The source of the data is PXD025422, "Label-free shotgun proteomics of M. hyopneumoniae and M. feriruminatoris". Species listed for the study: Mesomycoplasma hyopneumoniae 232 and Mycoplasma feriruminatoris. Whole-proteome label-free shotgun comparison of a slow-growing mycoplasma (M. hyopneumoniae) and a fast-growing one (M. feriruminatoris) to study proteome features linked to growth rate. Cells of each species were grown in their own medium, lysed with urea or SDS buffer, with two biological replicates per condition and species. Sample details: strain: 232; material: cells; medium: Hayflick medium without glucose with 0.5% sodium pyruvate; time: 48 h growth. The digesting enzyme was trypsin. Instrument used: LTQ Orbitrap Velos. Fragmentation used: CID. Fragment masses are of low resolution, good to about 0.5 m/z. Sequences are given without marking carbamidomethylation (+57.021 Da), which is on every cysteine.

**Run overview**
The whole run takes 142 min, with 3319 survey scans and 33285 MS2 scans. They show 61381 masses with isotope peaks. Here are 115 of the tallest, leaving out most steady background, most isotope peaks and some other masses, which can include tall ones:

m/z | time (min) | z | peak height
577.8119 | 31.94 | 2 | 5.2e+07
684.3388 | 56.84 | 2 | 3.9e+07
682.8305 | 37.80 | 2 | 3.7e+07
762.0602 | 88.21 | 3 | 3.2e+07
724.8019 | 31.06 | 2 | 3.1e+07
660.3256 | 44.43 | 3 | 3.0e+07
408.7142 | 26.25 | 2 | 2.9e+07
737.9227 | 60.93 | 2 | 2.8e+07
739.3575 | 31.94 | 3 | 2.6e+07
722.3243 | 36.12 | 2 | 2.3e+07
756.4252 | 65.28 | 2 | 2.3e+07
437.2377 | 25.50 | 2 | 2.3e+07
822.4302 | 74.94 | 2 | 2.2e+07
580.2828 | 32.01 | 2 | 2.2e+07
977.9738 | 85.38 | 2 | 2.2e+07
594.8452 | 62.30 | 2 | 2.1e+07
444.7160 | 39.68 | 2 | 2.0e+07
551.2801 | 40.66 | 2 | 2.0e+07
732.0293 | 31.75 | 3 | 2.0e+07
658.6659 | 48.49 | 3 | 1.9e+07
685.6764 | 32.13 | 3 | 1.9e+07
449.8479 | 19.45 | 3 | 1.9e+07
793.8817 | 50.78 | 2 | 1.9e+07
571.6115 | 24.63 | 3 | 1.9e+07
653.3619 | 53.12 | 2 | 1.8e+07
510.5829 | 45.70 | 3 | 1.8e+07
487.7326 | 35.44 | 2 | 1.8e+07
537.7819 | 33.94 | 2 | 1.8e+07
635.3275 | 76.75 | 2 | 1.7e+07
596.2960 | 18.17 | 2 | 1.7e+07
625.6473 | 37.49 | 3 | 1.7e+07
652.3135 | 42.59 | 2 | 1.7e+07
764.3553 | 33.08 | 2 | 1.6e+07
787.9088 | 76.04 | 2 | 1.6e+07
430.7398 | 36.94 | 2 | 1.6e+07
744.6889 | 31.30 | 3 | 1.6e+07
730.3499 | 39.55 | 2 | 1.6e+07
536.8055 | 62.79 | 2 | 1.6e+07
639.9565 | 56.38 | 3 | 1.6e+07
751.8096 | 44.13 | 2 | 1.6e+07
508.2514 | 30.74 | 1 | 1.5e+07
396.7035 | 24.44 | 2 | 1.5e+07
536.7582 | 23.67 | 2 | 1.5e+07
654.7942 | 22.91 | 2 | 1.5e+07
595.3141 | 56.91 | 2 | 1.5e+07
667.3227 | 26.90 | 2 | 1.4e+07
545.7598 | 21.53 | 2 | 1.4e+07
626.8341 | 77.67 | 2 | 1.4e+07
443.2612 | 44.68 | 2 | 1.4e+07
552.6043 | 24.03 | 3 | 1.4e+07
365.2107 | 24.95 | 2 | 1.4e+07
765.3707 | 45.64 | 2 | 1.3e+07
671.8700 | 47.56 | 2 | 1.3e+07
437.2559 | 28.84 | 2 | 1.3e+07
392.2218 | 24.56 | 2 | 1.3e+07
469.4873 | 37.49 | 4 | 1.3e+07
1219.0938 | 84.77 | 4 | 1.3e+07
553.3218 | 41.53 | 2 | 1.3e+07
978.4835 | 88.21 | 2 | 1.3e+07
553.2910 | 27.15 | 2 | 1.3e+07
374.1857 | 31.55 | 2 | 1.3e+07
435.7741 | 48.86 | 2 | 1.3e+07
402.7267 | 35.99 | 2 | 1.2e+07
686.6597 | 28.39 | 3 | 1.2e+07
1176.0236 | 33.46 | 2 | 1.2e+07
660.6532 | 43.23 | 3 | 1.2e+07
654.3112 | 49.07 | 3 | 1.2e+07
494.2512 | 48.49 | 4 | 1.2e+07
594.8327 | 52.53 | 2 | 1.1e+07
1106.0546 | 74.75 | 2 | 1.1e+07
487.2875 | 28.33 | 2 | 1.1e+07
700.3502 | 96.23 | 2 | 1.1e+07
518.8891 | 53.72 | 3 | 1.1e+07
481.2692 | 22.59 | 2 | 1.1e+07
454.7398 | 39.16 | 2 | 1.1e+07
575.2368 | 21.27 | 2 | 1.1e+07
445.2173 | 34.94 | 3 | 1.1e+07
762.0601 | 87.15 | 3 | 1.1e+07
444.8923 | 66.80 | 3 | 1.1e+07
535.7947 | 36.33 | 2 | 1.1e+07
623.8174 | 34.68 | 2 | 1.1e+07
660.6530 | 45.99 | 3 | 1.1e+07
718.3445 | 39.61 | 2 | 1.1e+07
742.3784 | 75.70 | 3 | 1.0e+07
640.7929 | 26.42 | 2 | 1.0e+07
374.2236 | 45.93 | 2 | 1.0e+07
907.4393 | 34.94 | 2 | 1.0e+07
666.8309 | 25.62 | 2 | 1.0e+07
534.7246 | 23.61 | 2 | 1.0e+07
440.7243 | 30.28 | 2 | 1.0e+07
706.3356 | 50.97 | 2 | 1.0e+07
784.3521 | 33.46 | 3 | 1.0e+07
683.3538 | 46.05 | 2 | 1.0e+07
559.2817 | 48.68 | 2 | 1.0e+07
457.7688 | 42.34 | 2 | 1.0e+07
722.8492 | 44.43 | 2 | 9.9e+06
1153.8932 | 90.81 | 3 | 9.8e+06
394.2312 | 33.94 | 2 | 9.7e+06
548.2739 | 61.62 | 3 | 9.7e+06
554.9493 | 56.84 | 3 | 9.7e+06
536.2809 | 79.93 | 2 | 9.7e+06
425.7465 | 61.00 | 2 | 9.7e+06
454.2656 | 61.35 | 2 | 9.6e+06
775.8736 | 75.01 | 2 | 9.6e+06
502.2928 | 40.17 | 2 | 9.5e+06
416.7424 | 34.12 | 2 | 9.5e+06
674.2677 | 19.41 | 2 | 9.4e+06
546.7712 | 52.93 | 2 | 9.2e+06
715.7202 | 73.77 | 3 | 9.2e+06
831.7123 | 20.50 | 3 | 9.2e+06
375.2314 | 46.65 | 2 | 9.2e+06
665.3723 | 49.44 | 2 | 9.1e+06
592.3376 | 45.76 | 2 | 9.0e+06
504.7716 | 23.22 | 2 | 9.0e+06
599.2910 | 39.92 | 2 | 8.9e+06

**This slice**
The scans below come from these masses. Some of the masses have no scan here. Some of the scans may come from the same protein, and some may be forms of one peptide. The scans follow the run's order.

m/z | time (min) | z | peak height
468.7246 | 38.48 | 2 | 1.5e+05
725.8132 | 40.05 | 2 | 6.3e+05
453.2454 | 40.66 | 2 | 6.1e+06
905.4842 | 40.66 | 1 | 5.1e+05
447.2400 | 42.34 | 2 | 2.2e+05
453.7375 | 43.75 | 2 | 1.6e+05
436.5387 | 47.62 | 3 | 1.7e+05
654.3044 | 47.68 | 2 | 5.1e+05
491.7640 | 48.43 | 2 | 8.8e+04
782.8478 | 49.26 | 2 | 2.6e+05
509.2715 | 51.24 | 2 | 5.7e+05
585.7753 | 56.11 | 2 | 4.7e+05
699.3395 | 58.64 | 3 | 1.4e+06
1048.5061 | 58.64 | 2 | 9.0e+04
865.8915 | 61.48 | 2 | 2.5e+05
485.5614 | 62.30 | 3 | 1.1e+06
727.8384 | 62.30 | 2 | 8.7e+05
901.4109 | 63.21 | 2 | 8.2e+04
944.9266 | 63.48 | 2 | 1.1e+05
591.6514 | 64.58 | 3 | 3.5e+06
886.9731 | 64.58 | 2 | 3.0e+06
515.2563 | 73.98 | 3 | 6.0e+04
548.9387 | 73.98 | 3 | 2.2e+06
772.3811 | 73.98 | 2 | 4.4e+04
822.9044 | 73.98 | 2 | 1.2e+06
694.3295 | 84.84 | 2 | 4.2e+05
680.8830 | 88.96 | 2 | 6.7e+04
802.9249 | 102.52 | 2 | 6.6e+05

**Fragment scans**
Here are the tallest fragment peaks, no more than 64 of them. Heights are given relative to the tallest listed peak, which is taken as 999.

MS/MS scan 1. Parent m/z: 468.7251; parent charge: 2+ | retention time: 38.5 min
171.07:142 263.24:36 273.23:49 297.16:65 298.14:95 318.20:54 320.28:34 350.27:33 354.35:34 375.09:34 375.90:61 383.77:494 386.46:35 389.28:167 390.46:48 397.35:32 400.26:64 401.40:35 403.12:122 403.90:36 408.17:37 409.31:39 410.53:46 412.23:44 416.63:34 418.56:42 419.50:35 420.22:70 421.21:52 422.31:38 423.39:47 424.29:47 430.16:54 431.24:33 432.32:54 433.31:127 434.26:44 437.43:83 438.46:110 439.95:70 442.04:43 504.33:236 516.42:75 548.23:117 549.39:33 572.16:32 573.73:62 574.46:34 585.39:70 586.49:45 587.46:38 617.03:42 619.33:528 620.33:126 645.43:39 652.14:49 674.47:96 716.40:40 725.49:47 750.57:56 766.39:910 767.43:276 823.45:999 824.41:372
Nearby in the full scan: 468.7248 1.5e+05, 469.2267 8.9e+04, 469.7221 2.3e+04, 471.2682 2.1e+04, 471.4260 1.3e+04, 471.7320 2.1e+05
Fragment matches:
389.28: y4
504.33: y5
619.33: y6
766.39: y7
383.77: y7 2+
823.45: y8
171.07: b2
318.20: b3
433.31: b4
548.23: b5
716.40: b7-NH3
390.46: y4 iso1
434.26: b4 iso1
549.39: b5 iso1
620.33: y6 iso1
767.43: y7 iso1
824.41: y8 iso1
First choice: IGFDDNAGK
Match confidence: 99%
Next best: n/a
Protein: Uncharacterized protein (mhp493, Q600G2, Mesomycoplasma hyopneumoniae)

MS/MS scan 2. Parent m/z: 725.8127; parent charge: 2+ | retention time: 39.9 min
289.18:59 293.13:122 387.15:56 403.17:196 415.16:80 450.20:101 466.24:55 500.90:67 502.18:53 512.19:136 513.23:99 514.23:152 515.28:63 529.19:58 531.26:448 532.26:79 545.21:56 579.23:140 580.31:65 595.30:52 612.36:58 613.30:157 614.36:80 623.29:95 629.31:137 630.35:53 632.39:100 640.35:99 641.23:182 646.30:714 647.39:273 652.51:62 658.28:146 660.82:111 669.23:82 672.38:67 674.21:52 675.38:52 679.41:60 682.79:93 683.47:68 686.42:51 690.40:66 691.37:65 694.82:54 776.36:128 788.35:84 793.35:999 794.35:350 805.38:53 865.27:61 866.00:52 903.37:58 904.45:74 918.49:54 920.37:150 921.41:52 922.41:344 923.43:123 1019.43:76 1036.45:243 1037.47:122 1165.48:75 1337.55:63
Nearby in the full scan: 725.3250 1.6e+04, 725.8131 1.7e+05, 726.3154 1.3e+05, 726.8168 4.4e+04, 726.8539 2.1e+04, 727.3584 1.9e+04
Fragment matches:
289.18: y2
403.17: y3
531.26: y4
646.30: y5
793.35: y6
922.41: y7
1036.45: y8
1165.48: y9
1337.55: y11
669.23: y11 2+
415.16: b4
529.19: b5
658.28: b6
805.38: b7
920.37: b8
514.23: y4-NH3
629.31: y5-NH3
776.36: y6-NH3
904.45: y7-H2O
1019.43: y8-NH3
512.19: b5-NH3
640.35: b6-H2O
641.23: b6-NH3
788.35: b7-NH3
903.37: b8-NH3
387.15: a4
515.28: y4-NH3 iso1
532.26: y4 iso1
647.39: y5 iso1
794.35: y6 iso1
921.41: b8 iso1
923.43: y7 iso1
1037.47: y8 iso1
First choice: IGDENEFDQNNR
Match confidence: 99%
Next best: n/a
Protein: Uncharacterized protein (mhp493, Q600G2, Mesomycoplasma hyopneumoniae)

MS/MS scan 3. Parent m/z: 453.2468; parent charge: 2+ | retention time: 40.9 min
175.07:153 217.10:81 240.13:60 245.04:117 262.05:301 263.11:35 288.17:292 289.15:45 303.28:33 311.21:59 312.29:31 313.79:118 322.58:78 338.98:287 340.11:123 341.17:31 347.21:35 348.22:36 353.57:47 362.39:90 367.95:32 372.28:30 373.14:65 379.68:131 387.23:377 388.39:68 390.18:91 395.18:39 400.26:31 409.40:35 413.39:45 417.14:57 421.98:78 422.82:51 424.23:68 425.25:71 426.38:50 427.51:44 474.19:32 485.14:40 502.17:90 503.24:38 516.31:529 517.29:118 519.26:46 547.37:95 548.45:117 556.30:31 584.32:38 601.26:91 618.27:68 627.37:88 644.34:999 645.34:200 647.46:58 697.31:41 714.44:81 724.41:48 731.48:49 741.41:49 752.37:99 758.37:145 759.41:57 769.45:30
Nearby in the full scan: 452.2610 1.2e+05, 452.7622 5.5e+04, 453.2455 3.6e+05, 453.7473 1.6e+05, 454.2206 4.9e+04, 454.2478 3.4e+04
Fragment matches:
175.07: y1
288.17: y2
387.23: y3
516.31: y4
644.34: y5
758.37: y6
379.68: y6 2+
262.05: b2
390.18: b3
519.26: b4
618.27: b5
731.48: b6
627.37: y5-NH3
313.79: y5-H2O 2+
741.41: y6-NH3
245.04: b2-NH3
373.14: b3-NH3
502.17: b4-NH3
601.26: b5-NH3
388.39: y3 iso1
503.24: b4-NH3 iso1
517.29: y4 iso1
645.34: y5 iso1
759.41: y6 iso1
First choice: FNQEVIR
Match confidence: 99%
Next best: n/a
Protein: Uncharacterized protein (mhp493, Q600G2, Mesomycoplasma hyopneumoniae)

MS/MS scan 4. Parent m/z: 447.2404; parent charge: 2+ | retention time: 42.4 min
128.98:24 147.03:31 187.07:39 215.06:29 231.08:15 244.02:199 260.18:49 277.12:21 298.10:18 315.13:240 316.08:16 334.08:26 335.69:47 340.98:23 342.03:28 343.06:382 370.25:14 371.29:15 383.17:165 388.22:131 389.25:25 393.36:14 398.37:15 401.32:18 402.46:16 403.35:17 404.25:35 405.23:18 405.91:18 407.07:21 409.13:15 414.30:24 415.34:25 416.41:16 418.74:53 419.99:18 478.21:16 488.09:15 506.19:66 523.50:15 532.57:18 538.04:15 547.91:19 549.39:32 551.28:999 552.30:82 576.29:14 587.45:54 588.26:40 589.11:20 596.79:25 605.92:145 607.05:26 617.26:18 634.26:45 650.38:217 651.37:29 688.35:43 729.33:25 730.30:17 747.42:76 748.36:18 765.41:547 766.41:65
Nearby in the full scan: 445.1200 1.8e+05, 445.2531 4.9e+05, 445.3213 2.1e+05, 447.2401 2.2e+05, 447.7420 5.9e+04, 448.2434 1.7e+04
Fragment matches:
147.03: y1
260.18: y2
388.22: y3
551.28: y4
650.38: y5
765.41: y6
383.17: y6 2+
418.74: y7 2+
244.02: b3
343.06: b4
506.19: b5
634.26: b6
729.33: b7-H2O
315.13: a4
389.25: y3 iso1
552.30: y4 iso1
651.37: y5 iso1
766.41: y6 iso1
First choice: GADVYQLK
Match confidence: 99%
Next best: n/a
Protein: Uncharacterized protein (mhp493, Q600G2, Mesomycoplasma hyopneumoniae)

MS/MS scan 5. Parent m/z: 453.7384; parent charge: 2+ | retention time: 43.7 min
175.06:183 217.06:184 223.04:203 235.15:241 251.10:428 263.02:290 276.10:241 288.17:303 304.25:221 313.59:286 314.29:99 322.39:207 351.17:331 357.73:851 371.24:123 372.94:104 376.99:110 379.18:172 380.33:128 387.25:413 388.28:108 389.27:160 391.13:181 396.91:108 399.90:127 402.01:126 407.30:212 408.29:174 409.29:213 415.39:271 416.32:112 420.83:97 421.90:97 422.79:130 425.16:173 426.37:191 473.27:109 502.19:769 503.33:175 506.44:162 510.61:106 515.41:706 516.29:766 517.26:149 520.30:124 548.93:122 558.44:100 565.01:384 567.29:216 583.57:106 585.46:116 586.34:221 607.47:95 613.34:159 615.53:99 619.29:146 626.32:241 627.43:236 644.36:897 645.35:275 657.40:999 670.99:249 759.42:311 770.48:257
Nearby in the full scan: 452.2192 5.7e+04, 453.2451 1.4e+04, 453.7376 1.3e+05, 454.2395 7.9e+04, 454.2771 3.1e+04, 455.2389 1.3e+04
Relative to scan 3, the neutral mass is about 0.98 Da heavier. The peaks in common include that scan's y1, y2, y3, y4 and y5.
Fragment matches:
175.06: y1
288.17: y2
387.25: y3
516.29: y4
644.36: y5
759.42: y6
263.02: b2
391.13: b3
619.29: b5
626.32: y5-H2O
502.19: b4-H2O
235.15: a2
388.28: y3 iso1
503.33: b4-H2O iso1
517.26: y4 iso1
645.35: y5 iso1
First choice: FN(deam)QEVIR
Match confidence: 99%
Next best: n/a
Protein: Uncharacterized protein (mhp493, Q600G2, Mesomycoplasma hyopneumoniae)

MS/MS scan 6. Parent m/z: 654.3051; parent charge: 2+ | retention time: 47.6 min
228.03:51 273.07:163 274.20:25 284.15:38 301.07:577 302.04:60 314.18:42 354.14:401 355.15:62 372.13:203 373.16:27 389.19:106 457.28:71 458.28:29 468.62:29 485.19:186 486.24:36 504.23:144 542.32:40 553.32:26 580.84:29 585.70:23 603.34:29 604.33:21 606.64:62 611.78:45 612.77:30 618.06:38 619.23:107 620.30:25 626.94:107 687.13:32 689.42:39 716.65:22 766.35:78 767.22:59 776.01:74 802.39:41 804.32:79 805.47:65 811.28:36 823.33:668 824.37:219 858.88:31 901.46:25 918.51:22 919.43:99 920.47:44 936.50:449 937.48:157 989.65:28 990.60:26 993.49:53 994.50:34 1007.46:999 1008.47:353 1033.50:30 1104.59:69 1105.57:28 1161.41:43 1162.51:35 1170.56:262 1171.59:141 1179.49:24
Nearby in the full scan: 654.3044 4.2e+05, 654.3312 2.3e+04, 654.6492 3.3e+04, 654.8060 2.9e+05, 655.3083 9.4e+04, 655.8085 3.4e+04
Against scan 1, the neutral mass is about 371.16 Da heavier. Recurring here: that scan's y4, y5, y6, y7 and y8. Shifted by that mass: that scan's b2 to 542.32 (b5 here), b3 to 689.42 (b6 here), b4 to 804.32 (b7 here).
Fragment matches:
389.19: y4
504.23: y5
619.23: y6
766.35: y7
823.33: y8
936.50: y9
1007.46: y10
1170.56: y11
301.07: b2
372.13: b3
485.19: b4
542.32: b5
689.42: b6
804.32: b7
1033.50: b9
1104.59: b10
1161.41: b11
354.14: b3-H2O
273.07: a2
457.28: a4
919.43: b8 or y9-NH3
373.16: b3 iso1
620.30: y6 iso1
824.37: y8 iso1
937.48: y9 iso1
1008.47: y10 iso1
1105.57: b10 iso1
1162.51: b11 iso1
1171.59: y11 iso1
First choice: HYAIGFDDNAGK
Match confidence: 99%
Next best: n/a
Protein: Uncharacterized protein (mhp493, Q600G2, Mesomycoplasma hyopneumoniae)

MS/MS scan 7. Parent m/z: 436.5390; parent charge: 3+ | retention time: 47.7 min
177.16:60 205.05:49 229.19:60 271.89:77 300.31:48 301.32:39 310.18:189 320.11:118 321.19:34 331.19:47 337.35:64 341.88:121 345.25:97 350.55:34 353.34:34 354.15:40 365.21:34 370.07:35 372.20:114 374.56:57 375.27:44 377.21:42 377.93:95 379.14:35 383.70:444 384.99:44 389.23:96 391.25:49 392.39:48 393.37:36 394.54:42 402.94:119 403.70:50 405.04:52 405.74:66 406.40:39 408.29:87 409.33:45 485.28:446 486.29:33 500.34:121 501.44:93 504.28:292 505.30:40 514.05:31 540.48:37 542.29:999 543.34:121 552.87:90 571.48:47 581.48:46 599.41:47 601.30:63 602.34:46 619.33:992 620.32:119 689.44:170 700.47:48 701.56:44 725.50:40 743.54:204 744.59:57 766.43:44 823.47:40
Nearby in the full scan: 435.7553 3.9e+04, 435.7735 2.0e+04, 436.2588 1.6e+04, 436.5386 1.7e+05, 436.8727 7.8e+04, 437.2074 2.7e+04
Same neutral mass as scan 6, in a different charge state and at about the same time. Shared peaks include scan 6's b4, b5, b6, y4, y5, y6, y7 and y8.
Fragment matches:
389.23: y4
504.28: y5
619.33: y6
310.18: y6 2+
766.43: y7
383.70: y7 2+
823.47: y8
372.20: b3
485.28: b4
542.29: b5
689.44: b6
345.25: b6 2+
402.94: b7 2+
552.87: b10 2+
354.15: b3-H2O
505.30: y5 iso1
543.34: b5 iso1
620.32: y6 iso1
First choice: HYAIGFDDNAGK
Match confidence: 99%
Next best: n/a
Protein: Uncharacterized protein (mhp493, Q600G2, Mesomycoplasma hyopneumoniae)

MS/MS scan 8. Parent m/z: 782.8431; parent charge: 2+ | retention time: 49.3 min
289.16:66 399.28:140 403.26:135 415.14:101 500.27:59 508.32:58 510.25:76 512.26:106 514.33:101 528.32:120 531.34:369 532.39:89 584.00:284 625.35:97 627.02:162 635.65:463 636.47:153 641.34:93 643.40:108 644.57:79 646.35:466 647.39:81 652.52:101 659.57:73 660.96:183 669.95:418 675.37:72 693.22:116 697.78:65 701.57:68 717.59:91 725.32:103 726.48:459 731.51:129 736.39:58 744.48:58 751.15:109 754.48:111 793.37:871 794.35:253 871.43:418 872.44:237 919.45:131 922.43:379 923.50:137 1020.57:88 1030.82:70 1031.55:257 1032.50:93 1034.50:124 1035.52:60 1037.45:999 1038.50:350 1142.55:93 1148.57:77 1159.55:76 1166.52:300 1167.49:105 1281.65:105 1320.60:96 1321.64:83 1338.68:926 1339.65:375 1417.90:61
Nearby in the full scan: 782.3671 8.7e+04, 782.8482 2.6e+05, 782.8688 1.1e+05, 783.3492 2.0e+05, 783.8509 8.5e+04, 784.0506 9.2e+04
Against scan 2, this peptide measures about 114.06 Da heavier. Recurring here: scan 2's y2, y3, y4, y5, y6 and y7. Shifted by that mass, divided by the ion's charge: that scan's b5 to 643.40 (b6 here), b7 to 919.45 (b8 here), b8 to 1034.50 (b9 here), y11 2+ to 726.48 (y12 2+ here).
Fragment matches:
289.16: y2
403.26: y3
531.34: y4
646.35: y5
793.37: y6
922.43: y7
1037.45: y8
1166.52: y9
584.00: y9 2+
1281.65: y10
641.34: y10 2+
1338.68: y11
669.95: y11 2+
726.48: y12 2+
399.28: b4
528.32: b5
643.40: b6
919.45: b8
1034.50: b9
514.33: y4-NH3
1148.57: y9-H2O
1320.60: y11-H2O
660.96: y11-H2O 2+
625.35: b6-H2O
500.27: a5
744.48: a7
532.39: y4 iso1
647.39: y5 iso1
794.35: y6 iso1
923.50: y7 iso1
1035.52: b9 iso1
1038.50: y8 iso1
1167.49: y9 iso1
1321.64: y11-H2O iso1
1339.65: y11 iso1
First choice: IIGDEN(deam)EFDQNNR
Match confidence: 99%
Next best: n/a
Protein: Uncharacterized protein (mhp493, Q600G2, Mesomycoplasma hyopneumoniae)

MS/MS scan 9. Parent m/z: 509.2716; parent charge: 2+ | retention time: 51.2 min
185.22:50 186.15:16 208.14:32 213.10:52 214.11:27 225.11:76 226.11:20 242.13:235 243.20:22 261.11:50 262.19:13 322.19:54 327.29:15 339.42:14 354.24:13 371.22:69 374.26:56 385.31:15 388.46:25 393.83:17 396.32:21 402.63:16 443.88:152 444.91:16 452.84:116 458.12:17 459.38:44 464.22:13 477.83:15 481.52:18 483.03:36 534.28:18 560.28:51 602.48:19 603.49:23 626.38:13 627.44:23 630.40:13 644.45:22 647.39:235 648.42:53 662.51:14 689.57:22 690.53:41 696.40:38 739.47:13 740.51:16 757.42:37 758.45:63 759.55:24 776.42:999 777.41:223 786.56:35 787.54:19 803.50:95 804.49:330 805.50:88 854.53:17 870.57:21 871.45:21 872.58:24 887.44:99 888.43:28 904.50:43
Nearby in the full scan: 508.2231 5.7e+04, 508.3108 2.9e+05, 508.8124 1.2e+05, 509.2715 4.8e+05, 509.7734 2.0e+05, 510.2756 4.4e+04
Fragment matches:
261.11: y2
374.26: y3
560.28: y4
647.39: y5
776.42: y6
904.50: y7
452.84: y7 2+
242.13: b2
371.22: b3
644.45: b5
757.42: b6
871.45: b7
758.45: y6-H2O
887.44: y7-NH3
443.88: y7-H2O 2+
225.11: b2-NH3
648.42: y5 iso1
759.55: y6-H2O iso1
777.41: y6 iso1
888.43: y7-NH3 iso1
First choice: LQESWINK
Match confidence: 99%
Next best: n/a
Protein: Uncharacterized protein (mhp493, Q600G2, Mesomycoplasma hyopneumoniae)

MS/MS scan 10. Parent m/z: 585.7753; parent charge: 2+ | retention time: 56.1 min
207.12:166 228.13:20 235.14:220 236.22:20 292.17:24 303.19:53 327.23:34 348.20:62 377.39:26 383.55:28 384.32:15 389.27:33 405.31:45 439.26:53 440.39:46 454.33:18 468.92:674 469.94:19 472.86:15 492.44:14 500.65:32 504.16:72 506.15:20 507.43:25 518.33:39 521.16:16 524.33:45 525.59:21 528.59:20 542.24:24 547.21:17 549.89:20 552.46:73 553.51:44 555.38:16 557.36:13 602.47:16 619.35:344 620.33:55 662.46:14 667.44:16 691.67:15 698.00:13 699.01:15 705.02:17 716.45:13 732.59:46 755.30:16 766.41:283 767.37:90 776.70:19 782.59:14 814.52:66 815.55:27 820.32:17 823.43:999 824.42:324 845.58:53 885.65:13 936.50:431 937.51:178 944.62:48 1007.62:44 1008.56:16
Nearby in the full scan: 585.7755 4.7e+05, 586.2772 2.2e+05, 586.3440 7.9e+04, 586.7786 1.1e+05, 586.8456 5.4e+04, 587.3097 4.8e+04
Relative to scan 7, the neutral mass is about 137.06 Da lighter. Shared peaks include scan 7's y4, y6, y7 and y8. Moved by the same mass: scan 7's b3 to 235.14 (b2 here), b4 to 348.20 (b3 here), b5 to 405.31 (b4 here), b6 to 552.46 (b5 here).
Fragment matches:
389.27: y4
619.35: y6
766.41: y7
823.43: y8
936.50: y9
468.92: y9 2+
235.14: b2
348.20: b3
405.31: b4
552.46: b5
207.12: a2
377.39: a4
524.33: a5
620.33: y6 iso1
767.37: y7 iso1
824.42: y8 iso1
937.51: y9 iso1
First choice: YAIGFDDNAGK
Match confidence: 99%
Next best: n/a
Protein: Uncharacterized protein (mhp493, Q600G2, Mesomycoplasma hyopneumoniae)

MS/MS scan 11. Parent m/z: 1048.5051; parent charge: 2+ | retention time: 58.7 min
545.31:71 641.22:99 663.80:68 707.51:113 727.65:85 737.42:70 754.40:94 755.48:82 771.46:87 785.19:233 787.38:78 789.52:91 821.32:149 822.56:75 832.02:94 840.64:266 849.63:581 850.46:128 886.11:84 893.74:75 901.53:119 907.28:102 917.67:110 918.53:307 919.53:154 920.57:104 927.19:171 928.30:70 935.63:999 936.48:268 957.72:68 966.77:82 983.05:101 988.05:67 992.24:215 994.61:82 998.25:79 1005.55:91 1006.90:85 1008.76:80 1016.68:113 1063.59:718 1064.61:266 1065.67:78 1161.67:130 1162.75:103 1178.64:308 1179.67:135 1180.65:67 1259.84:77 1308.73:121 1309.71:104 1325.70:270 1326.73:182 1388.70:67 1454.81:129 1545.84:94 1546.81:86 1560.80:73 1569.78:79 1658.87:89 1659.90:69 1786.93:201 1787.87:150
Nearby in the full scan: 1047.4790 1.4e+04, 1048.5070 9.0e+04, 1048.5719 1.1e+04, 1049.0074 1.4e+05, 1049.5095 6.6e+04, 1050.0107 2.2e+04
Compared with scan 8, this peptide measures about 531.32 Da heavier. Shifted by that mass, divided by the ion's charge: that scan's y9 2+ to 849.63 (y13 2+ here), y10 2+ to 907.28 (y14 2+ here), y12 2+ to 992.24 (y16 2+ here).
Fragment matches:
707.51: y5
935.63: y7
1063.59: y8
1178.64: y9
1325.70: y10
1454.81: y11
785.19: y12 2+
849.63: y13 2+
907.28: y14 2+
992.24: y16 2+
771.46: b7
918.53: b8
1545.84: b13
1658.87: b14
1786.93: b15
917.67: y7-H2O
1308.73: y10-NH3
840.64: y13-H2O 2+
983.05: y16-H2O 2+
754.40: b7-NH3
901.53: b8-NH3
1005.55: a9
1161.67: b10 or y9-NH3
919.53: b8 iso1
936.48: y7 iso1
1064.61: y8 iso1
1179.67: y9 iso1
1309.71: y10-NH3 iso1
1326.73: y10 iso1
1546.81: b13 iso1
1659.90: b14 iso1
1787.87: b15 iso1
First choice: IIGDENEFDQNNRLQYK
Match confidence: 99%
Next best: n/a
Protein: Uncharacterized protein (mhp493, Q600G2, Mesomycoplasma hyopneumoniae)

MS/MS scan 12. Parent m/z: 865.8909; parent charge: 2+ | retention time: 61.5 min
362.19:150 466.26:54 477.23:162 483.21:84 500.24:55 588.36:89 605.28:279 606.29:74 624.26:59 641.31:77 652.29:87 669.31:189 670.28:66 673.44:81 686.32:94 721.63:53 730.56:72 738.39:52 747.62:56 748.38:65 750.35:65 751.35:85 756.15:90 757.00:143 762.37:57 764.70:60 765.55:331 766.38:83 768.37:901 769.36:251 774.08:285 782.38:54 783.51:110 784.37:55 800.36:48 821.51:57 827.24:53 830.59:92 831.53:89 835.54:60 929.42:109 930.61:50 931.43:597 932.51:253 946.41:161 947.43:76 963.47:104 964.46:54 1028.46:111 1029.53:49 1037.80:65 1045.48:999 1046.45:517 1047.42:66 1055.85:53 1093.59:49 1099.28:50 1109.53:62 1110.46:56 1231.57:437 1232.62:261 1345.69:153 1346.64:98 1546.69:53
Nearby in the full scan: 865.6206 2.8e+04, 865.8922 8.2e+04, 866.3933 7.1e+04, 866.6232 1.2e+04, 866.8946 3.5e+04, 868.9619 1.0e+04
Fragment matches:
362.19: y4
477.23: y5
605.28: y6
768.37: y7
931.43: y8
466.26: y8 2+
1045.48: y9
1231.57: y10
1345.69: y11
673.44: y11 2+
730.56: y12 2+
1546.69: y13
774.08: y13 2+
830.59: y14 2+
500.24: b5
686.32: b6
800.36: b7
963.47: b8
588.36: y6-NH3
750.35: y7-H2O
751.35: y7-NH3
1028.46: y9-NH3
821.51: y14-H2O 2+
483.21: b5-NH3
669.31: b6-NH3
782.38: b7-H2O
946.41: b8-NH3
1109.53: b9-NH3
606.29: y6 iso1
670.28: b6-NH3 iso1
769.36: y7 iso1
932.51: y8 iso1
947.43: b8-NH3 iso1
964.46: b8 iso1
1029.53: y9-NH3 iso1
1046.45: y9 iso1
1232.62: y10 iso1
1346.64: y11 iso1
First choice: ALSNNWNYYQDSGAK
Match confidence: 99%
Next best: n/a
Protein: Uncharacterized protein (mhp493, Q600G2, Mesomycoplasma hyopneumoniae)

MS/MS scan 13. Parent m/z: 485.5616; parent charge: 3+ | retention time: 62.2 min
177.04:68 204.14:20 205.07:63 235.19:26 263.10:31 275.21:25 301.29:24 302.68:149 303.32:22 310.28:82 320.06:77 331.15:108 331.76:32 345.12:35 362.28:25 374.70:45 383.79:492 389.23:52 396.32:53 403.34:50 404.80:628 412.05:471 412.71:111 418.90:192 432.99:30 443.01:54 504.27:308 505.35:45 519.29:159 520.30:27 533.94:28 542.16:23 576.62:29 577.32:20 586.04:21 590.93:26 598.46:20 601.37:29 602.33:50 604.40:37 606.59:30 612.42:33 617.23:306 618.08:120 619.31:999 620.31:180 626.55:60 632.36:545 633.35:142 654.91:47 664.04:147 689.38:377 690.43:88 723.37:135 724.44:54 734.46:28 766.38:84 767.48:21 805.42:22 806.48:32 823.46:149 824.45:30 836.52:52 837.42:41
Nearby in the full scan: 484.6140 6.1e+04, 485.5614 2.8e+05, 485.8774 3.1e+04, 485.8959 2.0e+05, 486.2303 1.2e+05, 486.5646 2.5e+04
Relative to scan 6, this peptide measures about 147.07 Da heavier. Shared peaks include that scan's y4, y5, y6, y7 and y8. Shifted by that mass: that scan's b3 to 519.29 (b4 here), b4 to 632.36 (b5 here), b5 to 689.38 (b6 here), b6 to 836.52 (b7 here).
Fragment matches:
204.14: y2
275.21: y3
389.23: y4
504.27: y5
619.31: y6
310.28: y6 2+
766.38: y7
383.79: y7 2+
823.46: y8
412.05: y8 2+
519.29: b4
632.36: b5
689.38: b6
836.52: b7
418.90: b7 2+
533.94: b9 2+
590.93: b10 2+
805.42: y8-H2O
617.23: b11-H2O 2+
505.35: y5 iso1
520.30: b4 iso1
620.31: y6 iso1
633.35: b5 iso1
690.43: b6 iso1
767.48: y7 iso1
824.45: y8 iso1
First choice: FHYAIGFDDNAGK
Match confidence: 99%
Next best: n/a
Protein: Uncharacterized protein (mhp493, Q600G2, Mesomycoplasma hyopneumoniae)

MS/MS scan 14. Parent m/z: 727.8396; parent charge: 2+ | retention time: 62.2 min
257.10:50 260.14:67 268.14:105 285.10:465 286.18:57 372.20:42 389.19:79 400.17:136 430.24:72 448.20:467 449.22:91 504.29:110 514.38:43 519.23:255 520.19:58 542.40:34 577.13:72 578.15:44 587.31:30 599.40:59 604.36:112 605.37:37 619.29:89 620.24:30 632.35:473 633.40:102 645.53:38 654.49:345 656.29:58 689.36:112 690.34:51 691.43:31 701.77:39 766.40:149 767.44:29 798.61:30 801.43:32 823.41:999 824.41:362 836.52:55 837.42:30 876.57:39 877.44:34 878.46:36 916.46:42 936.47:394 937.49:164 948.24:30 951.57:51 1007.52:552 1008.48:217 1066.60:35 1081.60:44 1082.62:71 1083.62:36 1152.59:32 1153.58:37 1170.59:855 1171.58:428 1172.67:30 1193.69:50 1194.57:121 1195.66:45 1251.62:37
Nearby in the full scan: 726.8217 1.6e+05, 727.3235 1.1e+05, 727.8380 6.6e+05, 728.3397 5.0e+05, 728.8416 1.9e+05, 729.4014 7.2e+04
Same neutral mass as scan 13, at another charge and at about the same time. The peaks in common include that scan's b5, b6, b7, y4, y5, y6, y7 and y8.
Fragment matches:
389.19: y4
504.29: y5
619.29: y6
766.40: y7
823.41: y8
936.47: y9
1007.52: y10
1170.59: y11
654.49: y12 2+
285.10: b2
448.20: b3
519.23: b4
632.35: b5
689.36: b6
836.52: b7
951.57: b8
1066.60: b9
1251.62: b11
372.20: y4-NH3
1153.58: y11-NH3
268.14: b2-NH3
430.24: b3-H2O
604.36: a5
449.22: b3 iso1
520.19: b4 iso1
620.24: y6 iso1
633.40: b5 iso1
690.34: b6 iso1
767.44: y7 iso1
824.41: y8 iso1
837.42: b7 iso1
937.49: y9 iso1
1008.48: y10 iso1
1171.58: y11 iso1
First choice: FHYAIGFDDNAGK
Match confidence: 99%
Next best: n/a
Protein: Uncharacterized protein (mhp493, Q600G2, Mesomycoplasma hyopneumoniae)

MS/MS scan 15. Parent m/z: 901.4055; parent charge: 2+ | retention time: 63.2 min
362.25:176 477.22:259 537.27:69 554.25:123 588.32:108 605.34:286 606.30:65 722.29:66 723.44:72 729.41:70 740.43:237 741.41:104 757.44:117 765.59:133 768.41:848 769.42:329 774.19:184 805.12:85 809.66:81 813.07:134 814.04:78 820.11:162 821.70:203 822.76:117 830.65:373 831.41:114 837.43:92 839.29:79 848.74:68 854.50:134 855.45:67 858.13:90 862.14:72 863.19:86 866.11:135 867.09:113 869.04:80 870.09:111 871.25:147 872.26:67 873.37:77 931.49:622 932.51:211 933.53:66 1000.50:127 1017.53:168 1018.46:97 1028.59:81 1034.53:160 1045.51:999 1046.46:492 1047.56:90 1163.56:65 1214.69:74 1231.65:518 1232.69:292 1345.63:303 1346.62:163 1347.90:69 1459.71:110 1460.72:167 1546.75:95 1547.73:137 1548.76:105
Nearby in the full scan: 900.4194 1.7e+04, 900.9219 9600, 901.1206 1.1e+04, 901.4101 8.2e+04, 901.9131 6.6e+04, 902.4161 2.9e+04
Against scan 12, the neutral mass is about 71.03 Da heavier. The peaks in common include scan 12's y6, y7, y8, y9, y10, y11, y13 and y14 2+. Moved by the same mass: scan 12's b6 to 757.44 (b7 here), b8 to 1034.53 (b9 here).
Fragment matches:
362.25: y4
477.22: y5
605.34: y6
768.41: y7
931.49: y8
1045.51: y9
1231.65: y10
1345.63: y11
1459.71: y12
1546.75: y13
830.65: y14 2+
866.11: y15 2+
757.44: b7
1034.53: b9
588.32: y6-NH3
1214.69: y10-NH3
554.25: b6-NH3
740.43: b7-NH3
854.50: b8-NH3
1017.53: b9-NH3
729.41: a7
606.30: y6 iso1
741.41: b7-NH3 iso1
769.42: y7 iso1
855.45: b8-NH3 iso1
932.51: y8 iso1
1018.46: b9-NH3 iso1
1046.46: y9 iso1
1232.69: y10 iso1
1346.62: y11 iso1
First choice: AALSNNWNYYQDSGAK
Match confidence: 99%
Next best: n/a
Protein: Uncharacterized protein (mhp493, Q600G2, Mesomycoplasma hyopneumoniae)

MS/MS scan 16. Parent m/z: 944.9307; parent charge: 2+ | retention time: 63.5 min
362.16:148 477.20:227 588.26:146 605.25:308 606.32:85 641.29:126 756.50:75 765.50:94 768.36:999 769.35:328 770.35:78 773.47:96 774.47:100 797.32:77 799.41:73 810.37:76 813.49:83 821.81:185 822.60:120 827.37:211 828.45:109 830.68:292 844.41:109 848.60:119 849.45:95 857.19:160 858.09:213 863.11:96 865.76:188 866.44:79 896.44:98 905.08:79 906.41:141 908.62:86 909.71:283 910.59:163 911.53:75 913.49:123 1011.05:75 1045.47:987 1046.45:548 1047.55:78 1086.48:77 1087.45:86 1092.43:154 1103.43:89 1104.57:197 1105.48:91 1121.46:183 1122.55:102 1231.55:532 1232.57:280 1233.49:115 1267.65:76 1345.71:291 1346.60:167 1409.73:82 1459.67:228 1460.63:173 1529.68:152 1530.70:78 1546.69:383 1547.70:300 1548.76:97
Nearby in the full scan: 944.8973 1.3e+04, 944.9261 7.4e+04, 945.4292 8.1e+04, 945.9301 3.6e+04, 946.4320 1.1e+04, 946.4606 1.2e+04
Relative to scan 15, this peptide measures about 87.05 Da heavier. Shared peaks include scan 15's y6, y7, y9, y10, y11, y12, y13 and y14 2+. Moved by the same mass: that scan's b7 to 844.41 (b8 here), b9 to 1121.46 (b10 here).
Fragment matches:
362.16: y4
477.20: y5
605.25: y6
768.36: y7
1045.47: y9
1231.55: y10
1345.71: y11
1459.67: y12
1546.69: y13
830.68: y14 2+
844.41: b8
1121.46: b10
588.26: y6-NH3
1529.68: y13-NH3
641.29: b7-NH3
827.37: b8-NH3
1103.43: b10-H2O
1104.57: b10-NH3
1267.65: b11-NH3
606.32: y6 iso1
769.35: y7 iso1
828.45: b8-NH3 iso1
1046.45: y9 iso1
1105.48: b10-NH3 iso1
1122.55: b10 iso1
1232.57: y10 iso1
1346.60: y11 iso1
1460.63: y12 iso1
1530.70: y13-NH3 iso1
1547.70: y13 iso1
First choice: SAALSNNWNYYQDSGAK
Match confidence: 99%
Next best: n/a
Protein: Uncharacterized protein (mhp493, Q600G2, Mesomycoplasma hyopneumoniae)

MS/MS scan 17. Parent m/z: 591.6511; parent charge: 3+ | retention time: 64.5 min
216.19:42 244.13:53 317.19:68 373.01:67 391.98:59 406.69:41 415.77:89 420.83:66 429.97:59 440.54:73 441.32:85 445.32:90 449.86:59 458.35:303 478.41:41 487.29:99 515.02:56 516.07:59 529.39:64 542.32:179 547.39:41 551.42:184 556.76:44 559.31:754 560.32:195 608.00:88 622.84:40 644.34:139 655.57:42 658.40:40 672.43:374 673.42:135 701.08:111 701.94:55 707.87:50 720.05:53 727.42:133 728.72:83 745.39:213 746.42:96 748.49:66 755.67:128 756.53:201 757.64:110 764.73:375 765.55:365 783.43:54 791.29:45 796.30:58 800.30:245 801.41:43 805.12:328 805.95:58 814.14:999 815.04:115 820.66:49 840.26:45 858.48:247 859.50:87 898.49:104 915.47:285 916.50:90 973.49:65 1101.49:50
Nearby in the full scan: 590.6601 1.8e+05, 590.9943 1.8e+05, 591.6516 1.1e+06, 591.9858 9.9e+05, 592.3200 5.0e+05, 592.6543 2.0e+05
Fragment matches:
317.19: y3
445.32: y4
559.31: y5
672.43: y6
915.47: y8
515.02: y9 2+
622.84: y11 2+
658.40: y12 2+
216.19: b2
529.39: b5
644.34: b6
745.39: b7
858.48: b8
429.97: b8 2+
973.49: b9
487.29: b9 2+
1101.49: b10
551.42: b10 2+
608.00: b11 2+
728.72: b13 2+
764.73: b14 2+
814.14: b15 2+
783.43: y7-NH3
898.49: y8-NH3
441.32: b4-NH3
727.42: b7-H2O
420.83: b8-H2O 2+
805.12: b15-H2O 2+
458.35: y8 2+ or b4
542.32: y5-NH3 or b10-H2O 2+
560.32: y5 iso1
673.42: y6 iso1
746.42: b7 iso1
859.50: b8 iso1
916.50: y8 iso1
First choice: SKLEADTIDQLNQAVK
Match confidence: 99%
Next best: n/a
Protein: Uncharacterized protein (mhp493, Q600G2, Mesomycoplasma hyopneumoniae)

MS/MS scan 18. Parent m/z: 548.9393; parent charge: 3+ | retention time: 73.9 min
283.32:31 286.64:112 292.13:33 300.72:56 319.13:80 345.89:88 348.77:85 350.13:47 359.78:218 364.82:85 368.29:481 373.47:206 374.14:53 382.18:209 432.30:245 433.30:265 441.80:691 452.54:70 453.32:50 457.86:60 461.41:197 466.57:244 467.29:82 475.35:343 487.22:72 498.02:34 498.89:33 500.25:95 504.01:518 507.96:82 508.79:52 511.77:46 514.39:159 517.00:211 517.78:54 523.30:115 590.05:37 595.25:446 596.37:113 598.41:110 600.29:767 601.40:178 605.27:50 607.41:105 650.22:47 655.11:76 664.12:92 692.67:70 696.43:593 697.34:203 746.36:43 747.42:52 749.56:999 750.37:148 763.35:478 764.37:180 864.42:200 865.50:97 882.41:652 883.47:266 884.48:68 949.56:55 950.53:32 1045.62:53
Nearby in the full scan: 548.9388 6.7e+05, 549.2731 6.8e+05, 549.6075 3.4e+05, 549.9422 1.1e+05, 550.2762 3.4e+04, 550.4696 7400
Fragment matches:
319.13: y3
432.30: y4
595.25: y5
696.43: y6
348.77: y6 2+
882.41: y7
441.80: y7 2+
1045.62: y8
523.30: y8 2+
487.22: b4
600.29: b5
300.72: b5 2+
763.35: b6
382.18: b6 2+
949.56: b7
475.35: b7 2+
607.41: b9 2+
664.12: b10 2+
749.56: b12 2+
864.42: y7-H2O
514.39: y8-H2O 2+
746.36: b6-NH3
598.41: b9-H2O 2+
596.37: y5 iso1
601.40: b5 iso1
697.34: y6 iso1
764.37: b6 iso1
865.50: y7-H2O iso1
883.47: y7 iso1
950.53: b7 iso1
First choice: TRDNLYWTYLGDK
Match confidence: 99%
Next best: n/a
Protein: Uncharacterized protein (mhp493, Q600G2, Mesomycoplasma hyopneumoniae)

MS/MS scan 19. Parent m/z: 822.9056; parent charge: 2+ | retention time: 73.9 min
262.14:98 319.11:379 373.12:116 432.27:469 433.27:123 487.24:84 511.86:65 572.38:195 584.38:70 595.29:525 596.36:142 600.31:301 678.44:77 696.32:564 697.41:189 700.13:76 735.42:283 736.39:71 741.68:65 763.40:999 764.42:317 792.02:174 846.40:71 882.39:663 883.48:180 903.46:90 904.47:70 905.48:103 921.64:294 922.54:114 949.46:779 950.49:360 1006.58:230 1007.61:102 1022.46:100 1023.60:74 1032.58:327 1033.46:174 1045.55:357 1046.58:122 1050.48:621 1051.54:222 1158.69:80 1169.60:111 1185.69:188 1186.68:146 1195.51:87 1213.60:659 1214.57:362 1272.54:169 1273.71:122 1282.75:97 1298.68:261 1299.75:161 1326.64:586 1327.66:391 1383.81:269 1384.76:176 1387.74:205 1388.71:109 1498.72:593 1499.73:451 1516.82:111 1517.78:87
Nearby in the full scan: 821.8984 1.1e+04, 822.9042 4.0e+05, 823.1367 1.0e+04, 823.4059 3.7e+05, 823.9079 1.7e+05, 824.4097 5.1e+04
Same neutral mass as scan 18, at another charge and at about the same time. Shared peaks include that scan's b6, b7, y3, y4, y5, y6, y7 and y8.
Fragment matches:
262.14: y2
319.11: y3
432.27: y4
595.29: y5
696.32: y6
882.39: y7
1045.55: y8
1158.69: y9
1272.54: y10
1387.74: y11
373.12: b3
487.24: b4
600.31: b5
763.40: b6
949.46: b7
1050.48: b8
1213.60: b9
1326.64: b10
1383.81: b11
1498.72: b12
678.44: y6-H2O
1032.58: b8-H2O
1195.51: b9-H2O
572.38: a5
735.42: a6
1022.46: a8
1298.68: a10
433.27: y4 iso1
596.36: y5 iso1
697.41: y6 iso1
764.42: b6 iso1
883.48: y7 iso1
950.49: b7 iso1
1046.58: y8 iso1
1051.54: b8 iso1
1214.57: b9 iso1
1273.71: y10 iso1
1327.66: b10 iso1
1384.76: b11 iso1
1388.71: y11 iso1
1499.73: b12 iso1
First choice: TRDNLYWTYLGDK
Match confidence: 99%
Next best: n/a
Protein: Uncharacterized protein (mhp493, Q600G2, Mesomycoplasma hyopneumoniae)

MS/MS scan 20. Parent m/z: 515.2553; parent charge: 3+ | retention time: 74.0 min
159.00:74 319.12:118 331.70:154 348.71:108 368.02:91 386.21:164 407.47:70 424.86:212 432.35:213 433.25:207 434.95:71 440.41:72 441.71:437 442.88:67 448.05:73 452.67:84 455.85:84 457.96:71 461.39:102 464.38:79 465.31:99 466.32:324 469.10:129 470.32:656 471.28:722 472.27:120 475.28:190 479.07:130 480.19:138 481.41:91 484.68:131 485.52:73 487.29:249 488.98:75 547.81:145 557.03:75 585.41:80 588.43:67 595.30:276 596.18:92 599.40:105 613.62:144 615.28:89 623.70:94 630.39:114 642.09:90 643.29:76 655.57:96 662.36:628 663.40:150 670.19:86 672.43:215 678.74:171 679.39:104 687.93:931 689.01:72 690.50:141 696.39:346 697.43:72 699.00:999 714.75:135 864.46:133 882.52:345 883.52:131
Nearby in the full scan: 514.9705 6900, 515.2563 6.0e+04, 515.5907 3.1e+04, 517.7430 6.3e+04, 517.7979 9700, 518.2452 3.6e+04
Compared with scan 18, this peptide measures about 101.05 Da lighter. The two peak together, so the shorter may have broken off the longer in the ion source. Shared peaks include that scan's y3, y4, y5, y6, y6 2+, y7 and y7 2+. Moved by the same mass, divided by the ion's charge: scan 18's b4 to 386.21 (b3 here), b6 to 662.36 (b5 here), b6 2+ to 331.70 (b5 2+ here), b7 2+ to 424.86 (b6 2+ here), b9 2+ to 557.03 (b8 2+ here).
Fragment matches:
319.12: y3
432.35: y4
595.30: y5
696.39: y6
348.71: y6 2+
882.52: y7
441.71: y7 2+
386.21: b3
662.36: b5
331.70: b5 2+
424.86: b6 2+
475.28: b7 2+
557.03: b8 2+
613.62: b9 2+
642.09: b10 2+
679.39: y6-NH3
864.46: y7-H2O
466.32: b7-H2O 2+
547.81: b8-H2O 2+
690.50: b11-H2O 2+
471.28: a4
159.00: imm(W)
596.18: y5 iso1
663.40: b5 iso1
697.43: y6 iso1
883.52: y7 iso1
First choice: RDNLYWTYLGDK
Match confidence: 99%
Next best: n/a
Protein: Uncharacterized protein (mhp493, Q600G2, Mesomycoplasma hyopneumoniae)

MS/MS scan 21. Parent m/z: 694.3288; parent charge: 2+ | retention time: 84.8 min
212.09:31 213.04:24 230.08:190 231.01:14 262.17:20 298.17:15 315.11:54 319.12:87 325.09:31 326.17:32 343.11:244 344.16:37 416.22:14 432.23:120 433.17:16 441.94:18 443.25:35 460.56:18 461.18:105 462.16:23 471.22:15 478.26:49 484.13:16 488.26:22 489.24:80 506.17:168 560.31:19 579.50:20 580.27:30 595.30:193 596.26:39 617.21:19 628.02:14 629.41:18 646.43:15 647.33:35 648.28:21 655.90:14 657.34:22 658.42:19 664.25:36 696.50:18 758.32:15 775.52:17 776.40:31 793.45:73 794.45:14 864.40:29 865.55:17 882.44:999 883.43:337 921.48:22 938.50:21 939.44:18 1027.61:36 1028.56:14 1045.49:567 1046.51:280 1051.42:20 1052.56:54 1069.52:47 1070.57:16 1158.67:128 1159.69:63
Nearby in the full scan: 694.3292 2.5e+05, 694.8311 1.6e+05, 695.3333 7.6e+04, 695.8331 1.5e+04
Relative to scan 20, the neutral mass is about 156.10 Da lighter. Shared peaks include scan 20's y3, y4, y5 and y7. Moved by the same mass: scan 20's b3 to 230.08 (b2 here), b5 to 506.17 (b4 here).
Fragment matches:
262.17: y2
319.12: y3
432.23: y4
595.30: y5
882.44: y7
1045.49: y8
1158.67: y9
230.08: b2
343.11: b3
506.17: b4
793.45: b6
1069.52: b8
864.40: y7-H2O
1027.61: y8-H2O
212.09: b2-H2O
325.09: b3-H2O
326.17: b3-NH3
488.26: b4-H2O
489.24: b4-NH3
776.40: b6-NH3
938.50: b7-H2O
1052.56: b8-NH3
315.11: a3
478.26: a4
664.25: a5
433.17: y4 iso1
596.26: y5 iso1
794.45: b6 iso1
865.55: y7-H2O iso1
883.43: y7 iso1
1046.51: y8 iso1
1070.57: b8 iso1
1159.69: y9 iso1
First choice: DNLYWTYLGDK
Match confidence: 99%
Next best: n/a
Protein: Uncharacterized protein (mhp493, Q600G2, Mesomycoplasma hyopneumoniae)

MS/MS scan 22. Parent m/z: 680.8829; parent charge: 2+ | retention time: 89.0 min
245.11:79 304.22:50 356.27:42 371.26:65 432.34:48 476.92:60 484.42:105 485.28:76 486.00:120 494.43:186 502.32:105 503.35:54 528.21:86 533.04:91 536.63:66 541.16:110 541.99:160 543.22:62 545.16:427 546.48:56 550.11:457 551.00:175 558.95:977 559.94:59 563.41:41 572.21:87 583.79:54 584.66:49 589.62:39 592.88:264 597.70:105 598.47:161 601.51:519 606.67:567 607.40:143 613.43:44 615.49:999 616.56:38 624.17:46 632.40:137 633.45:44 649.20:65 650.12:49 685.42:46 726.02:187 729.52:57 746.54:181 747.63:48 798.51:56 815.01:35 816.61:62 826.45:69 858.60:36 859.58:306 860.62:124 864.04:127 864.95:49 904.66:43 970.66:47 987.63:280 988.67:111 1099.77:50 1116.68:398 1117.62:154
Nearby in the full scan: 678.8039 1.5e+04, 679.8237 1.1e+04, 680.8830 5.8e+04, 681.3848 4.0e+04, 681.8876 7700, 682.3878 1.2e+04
Fragment matches:
502.32: y4
615.49: y5
816.61: y7
607.40: y10 2+
304.22: b2
432.34: b3
632.40: b5
746.54: b6
859.58: b7
987.63: b8
494.43: b8 2+
1116.68: b9
558.95: b9 2+
356.27: y3-H2O
484.42: y4-H2O
798.51: y7-H2O
970.66: b8-NH3
1099.77: b9-NH3
598.47: y5-NH3 or y10-H2O 2+
616.56: y5 iso1
633.45: b5 iso1
747.63: b6 iso1
860.62: b7 iso1
988.67: b8 iso1
1117.62: b9 iso1
First choice: FRQISNLQELL
Match confidence: 99%
Next best: n/a
Protein: Uncharacterized protein (mhp493, Q600G2, Mesomycoplasma hyopneumoniae)

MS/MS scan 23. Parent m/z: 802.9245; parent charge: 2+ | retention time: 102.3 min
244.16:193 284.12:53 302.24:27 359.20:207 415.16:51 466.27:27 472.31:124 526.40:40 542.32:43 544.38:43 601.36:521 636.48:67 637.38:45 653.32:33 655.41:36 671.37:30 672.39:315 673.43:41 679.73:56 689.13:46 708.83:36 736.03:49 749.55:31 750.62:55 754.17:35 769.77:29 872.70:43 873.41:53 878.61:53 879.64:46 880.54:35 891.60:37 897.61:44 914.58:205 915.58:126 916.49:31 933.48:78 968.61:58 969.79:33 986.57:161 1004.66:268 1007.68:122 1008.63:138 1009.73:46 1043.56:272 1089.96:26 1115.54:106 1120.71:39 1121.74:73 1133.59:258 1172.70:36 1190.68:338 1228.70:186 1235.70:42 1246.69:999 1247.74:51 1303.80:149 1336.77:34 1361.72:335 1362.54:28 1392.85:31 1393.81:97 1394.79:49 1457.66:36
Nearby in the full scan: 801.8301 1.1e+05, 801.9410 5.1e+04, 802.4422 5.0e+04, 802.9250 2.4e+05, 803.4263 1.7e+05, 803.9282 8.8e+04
Fragment matches:
244.16: y2
359.20: y3
472.31: y4
601.36: y5
672.39: y6
914.58: y8
1043.56: y9
1190.68: y10
1303.80: y11
302.24: b3
415.16: b4
933.48: b8
1004.66: b9
1133.59: b10
1246.69: b11
1361.72: b12
655.41: y6-NH3
1172.70: y10-H2O
284.12: b3-H2O
544.38: b5-H2O
986.57: b9-H2O
1115.54: b10-H2O
1228.70: b11-H2O
915.58: y8 iso1
1247.74: b11 iso1
1362.54: b12 iso1
First choice: STIIFEEIAELDPK
Match confidence: 99%
Next best: n/a
Protein: Uncharacterized protein (mhp493, Q600G2, Mesomycoplasma hyopneumoniae)

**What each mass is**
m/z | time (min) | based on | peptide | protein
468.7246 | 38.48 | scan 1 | IGFDDNAGK | mhp493
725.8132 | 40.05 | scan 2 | IGDENEFDQNNR | mhp493
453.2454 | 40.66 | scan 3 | FNQEVIR | mhp493
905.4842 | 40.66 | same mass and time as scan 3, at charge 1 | FNQEVIR | mhp493
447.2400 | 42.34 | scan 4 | GADVYQLK | mhp493
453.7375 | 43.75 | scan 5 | FN(deam)QEVIR | mhp493
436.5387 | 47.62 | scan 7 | HYAIGFDDNAGK | mhp493
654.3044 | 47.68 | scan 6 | HYAIGFDDNAGK | mhp493
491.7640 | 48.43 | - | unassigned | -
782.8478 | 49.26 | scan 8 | IIGDEN(deam)EFDQNNR | mhp493
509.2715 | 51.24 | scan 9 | LQESWINK | mhp493
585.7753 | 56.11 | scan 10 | YAIGFDDNAGK | mhp493
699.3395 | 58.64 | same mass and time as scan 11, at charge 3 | IIGDENEFDQNNRLQYK | mhp493
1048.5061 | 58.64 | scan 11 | IIGDENEFDQNNRLQYK | mhp493
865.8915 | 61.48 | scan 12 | ALSNNWNYYQDSGAK | mhp493
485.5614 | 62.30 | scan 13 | FHYAIGFDDNAGK | mhp493
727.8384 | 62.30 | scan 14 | FHYAIGFDDNAGK | mhp493
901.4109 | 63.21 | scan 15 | AALSNNWNYYQDSGAK | mhp493
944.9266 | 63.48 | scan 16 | SAALSNNWNYYQDSGAK | mhp493
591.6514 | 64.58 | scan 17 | SKLEADTIDQLNQAVK | mhp493
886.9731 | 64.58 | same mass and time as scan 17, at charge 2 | SKLEADTIDQLNQAVK | mhp493
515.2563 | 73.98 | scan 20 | RDNLYWTYLGDK | mhp493
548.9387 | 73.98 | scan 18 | TRDNLYWTYLGDK | mhp493
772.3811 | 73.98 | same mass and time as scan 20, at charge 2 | RDNLYWTYLGDK | mhp493
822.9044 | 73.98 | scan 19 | TRDNLYWTYLGDK | mhp493
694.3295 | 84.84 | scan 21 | DNLYWTYLGDK | mhp493
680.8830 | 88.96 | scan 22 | FRQISNLQELL | mhp493
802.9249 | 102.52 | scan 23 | STIIFEEIAELDPK | mhp493

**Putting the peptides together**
- Scans 1, 2, 3, 4, 5, 6, 7, 8, 9, 10, 11, 12, 13, 14, 15, 16, 17, 18, 19, 20, 21, 22 and 23: 19 peptides of Uncharacterized protein (mhp493, Q600G2, Mesomycoplasma hyopneumoniae). These scans cover residues 811-827, 832-852, 865-875, 881-911, 917-944 and 958-973 of its 1879 residues.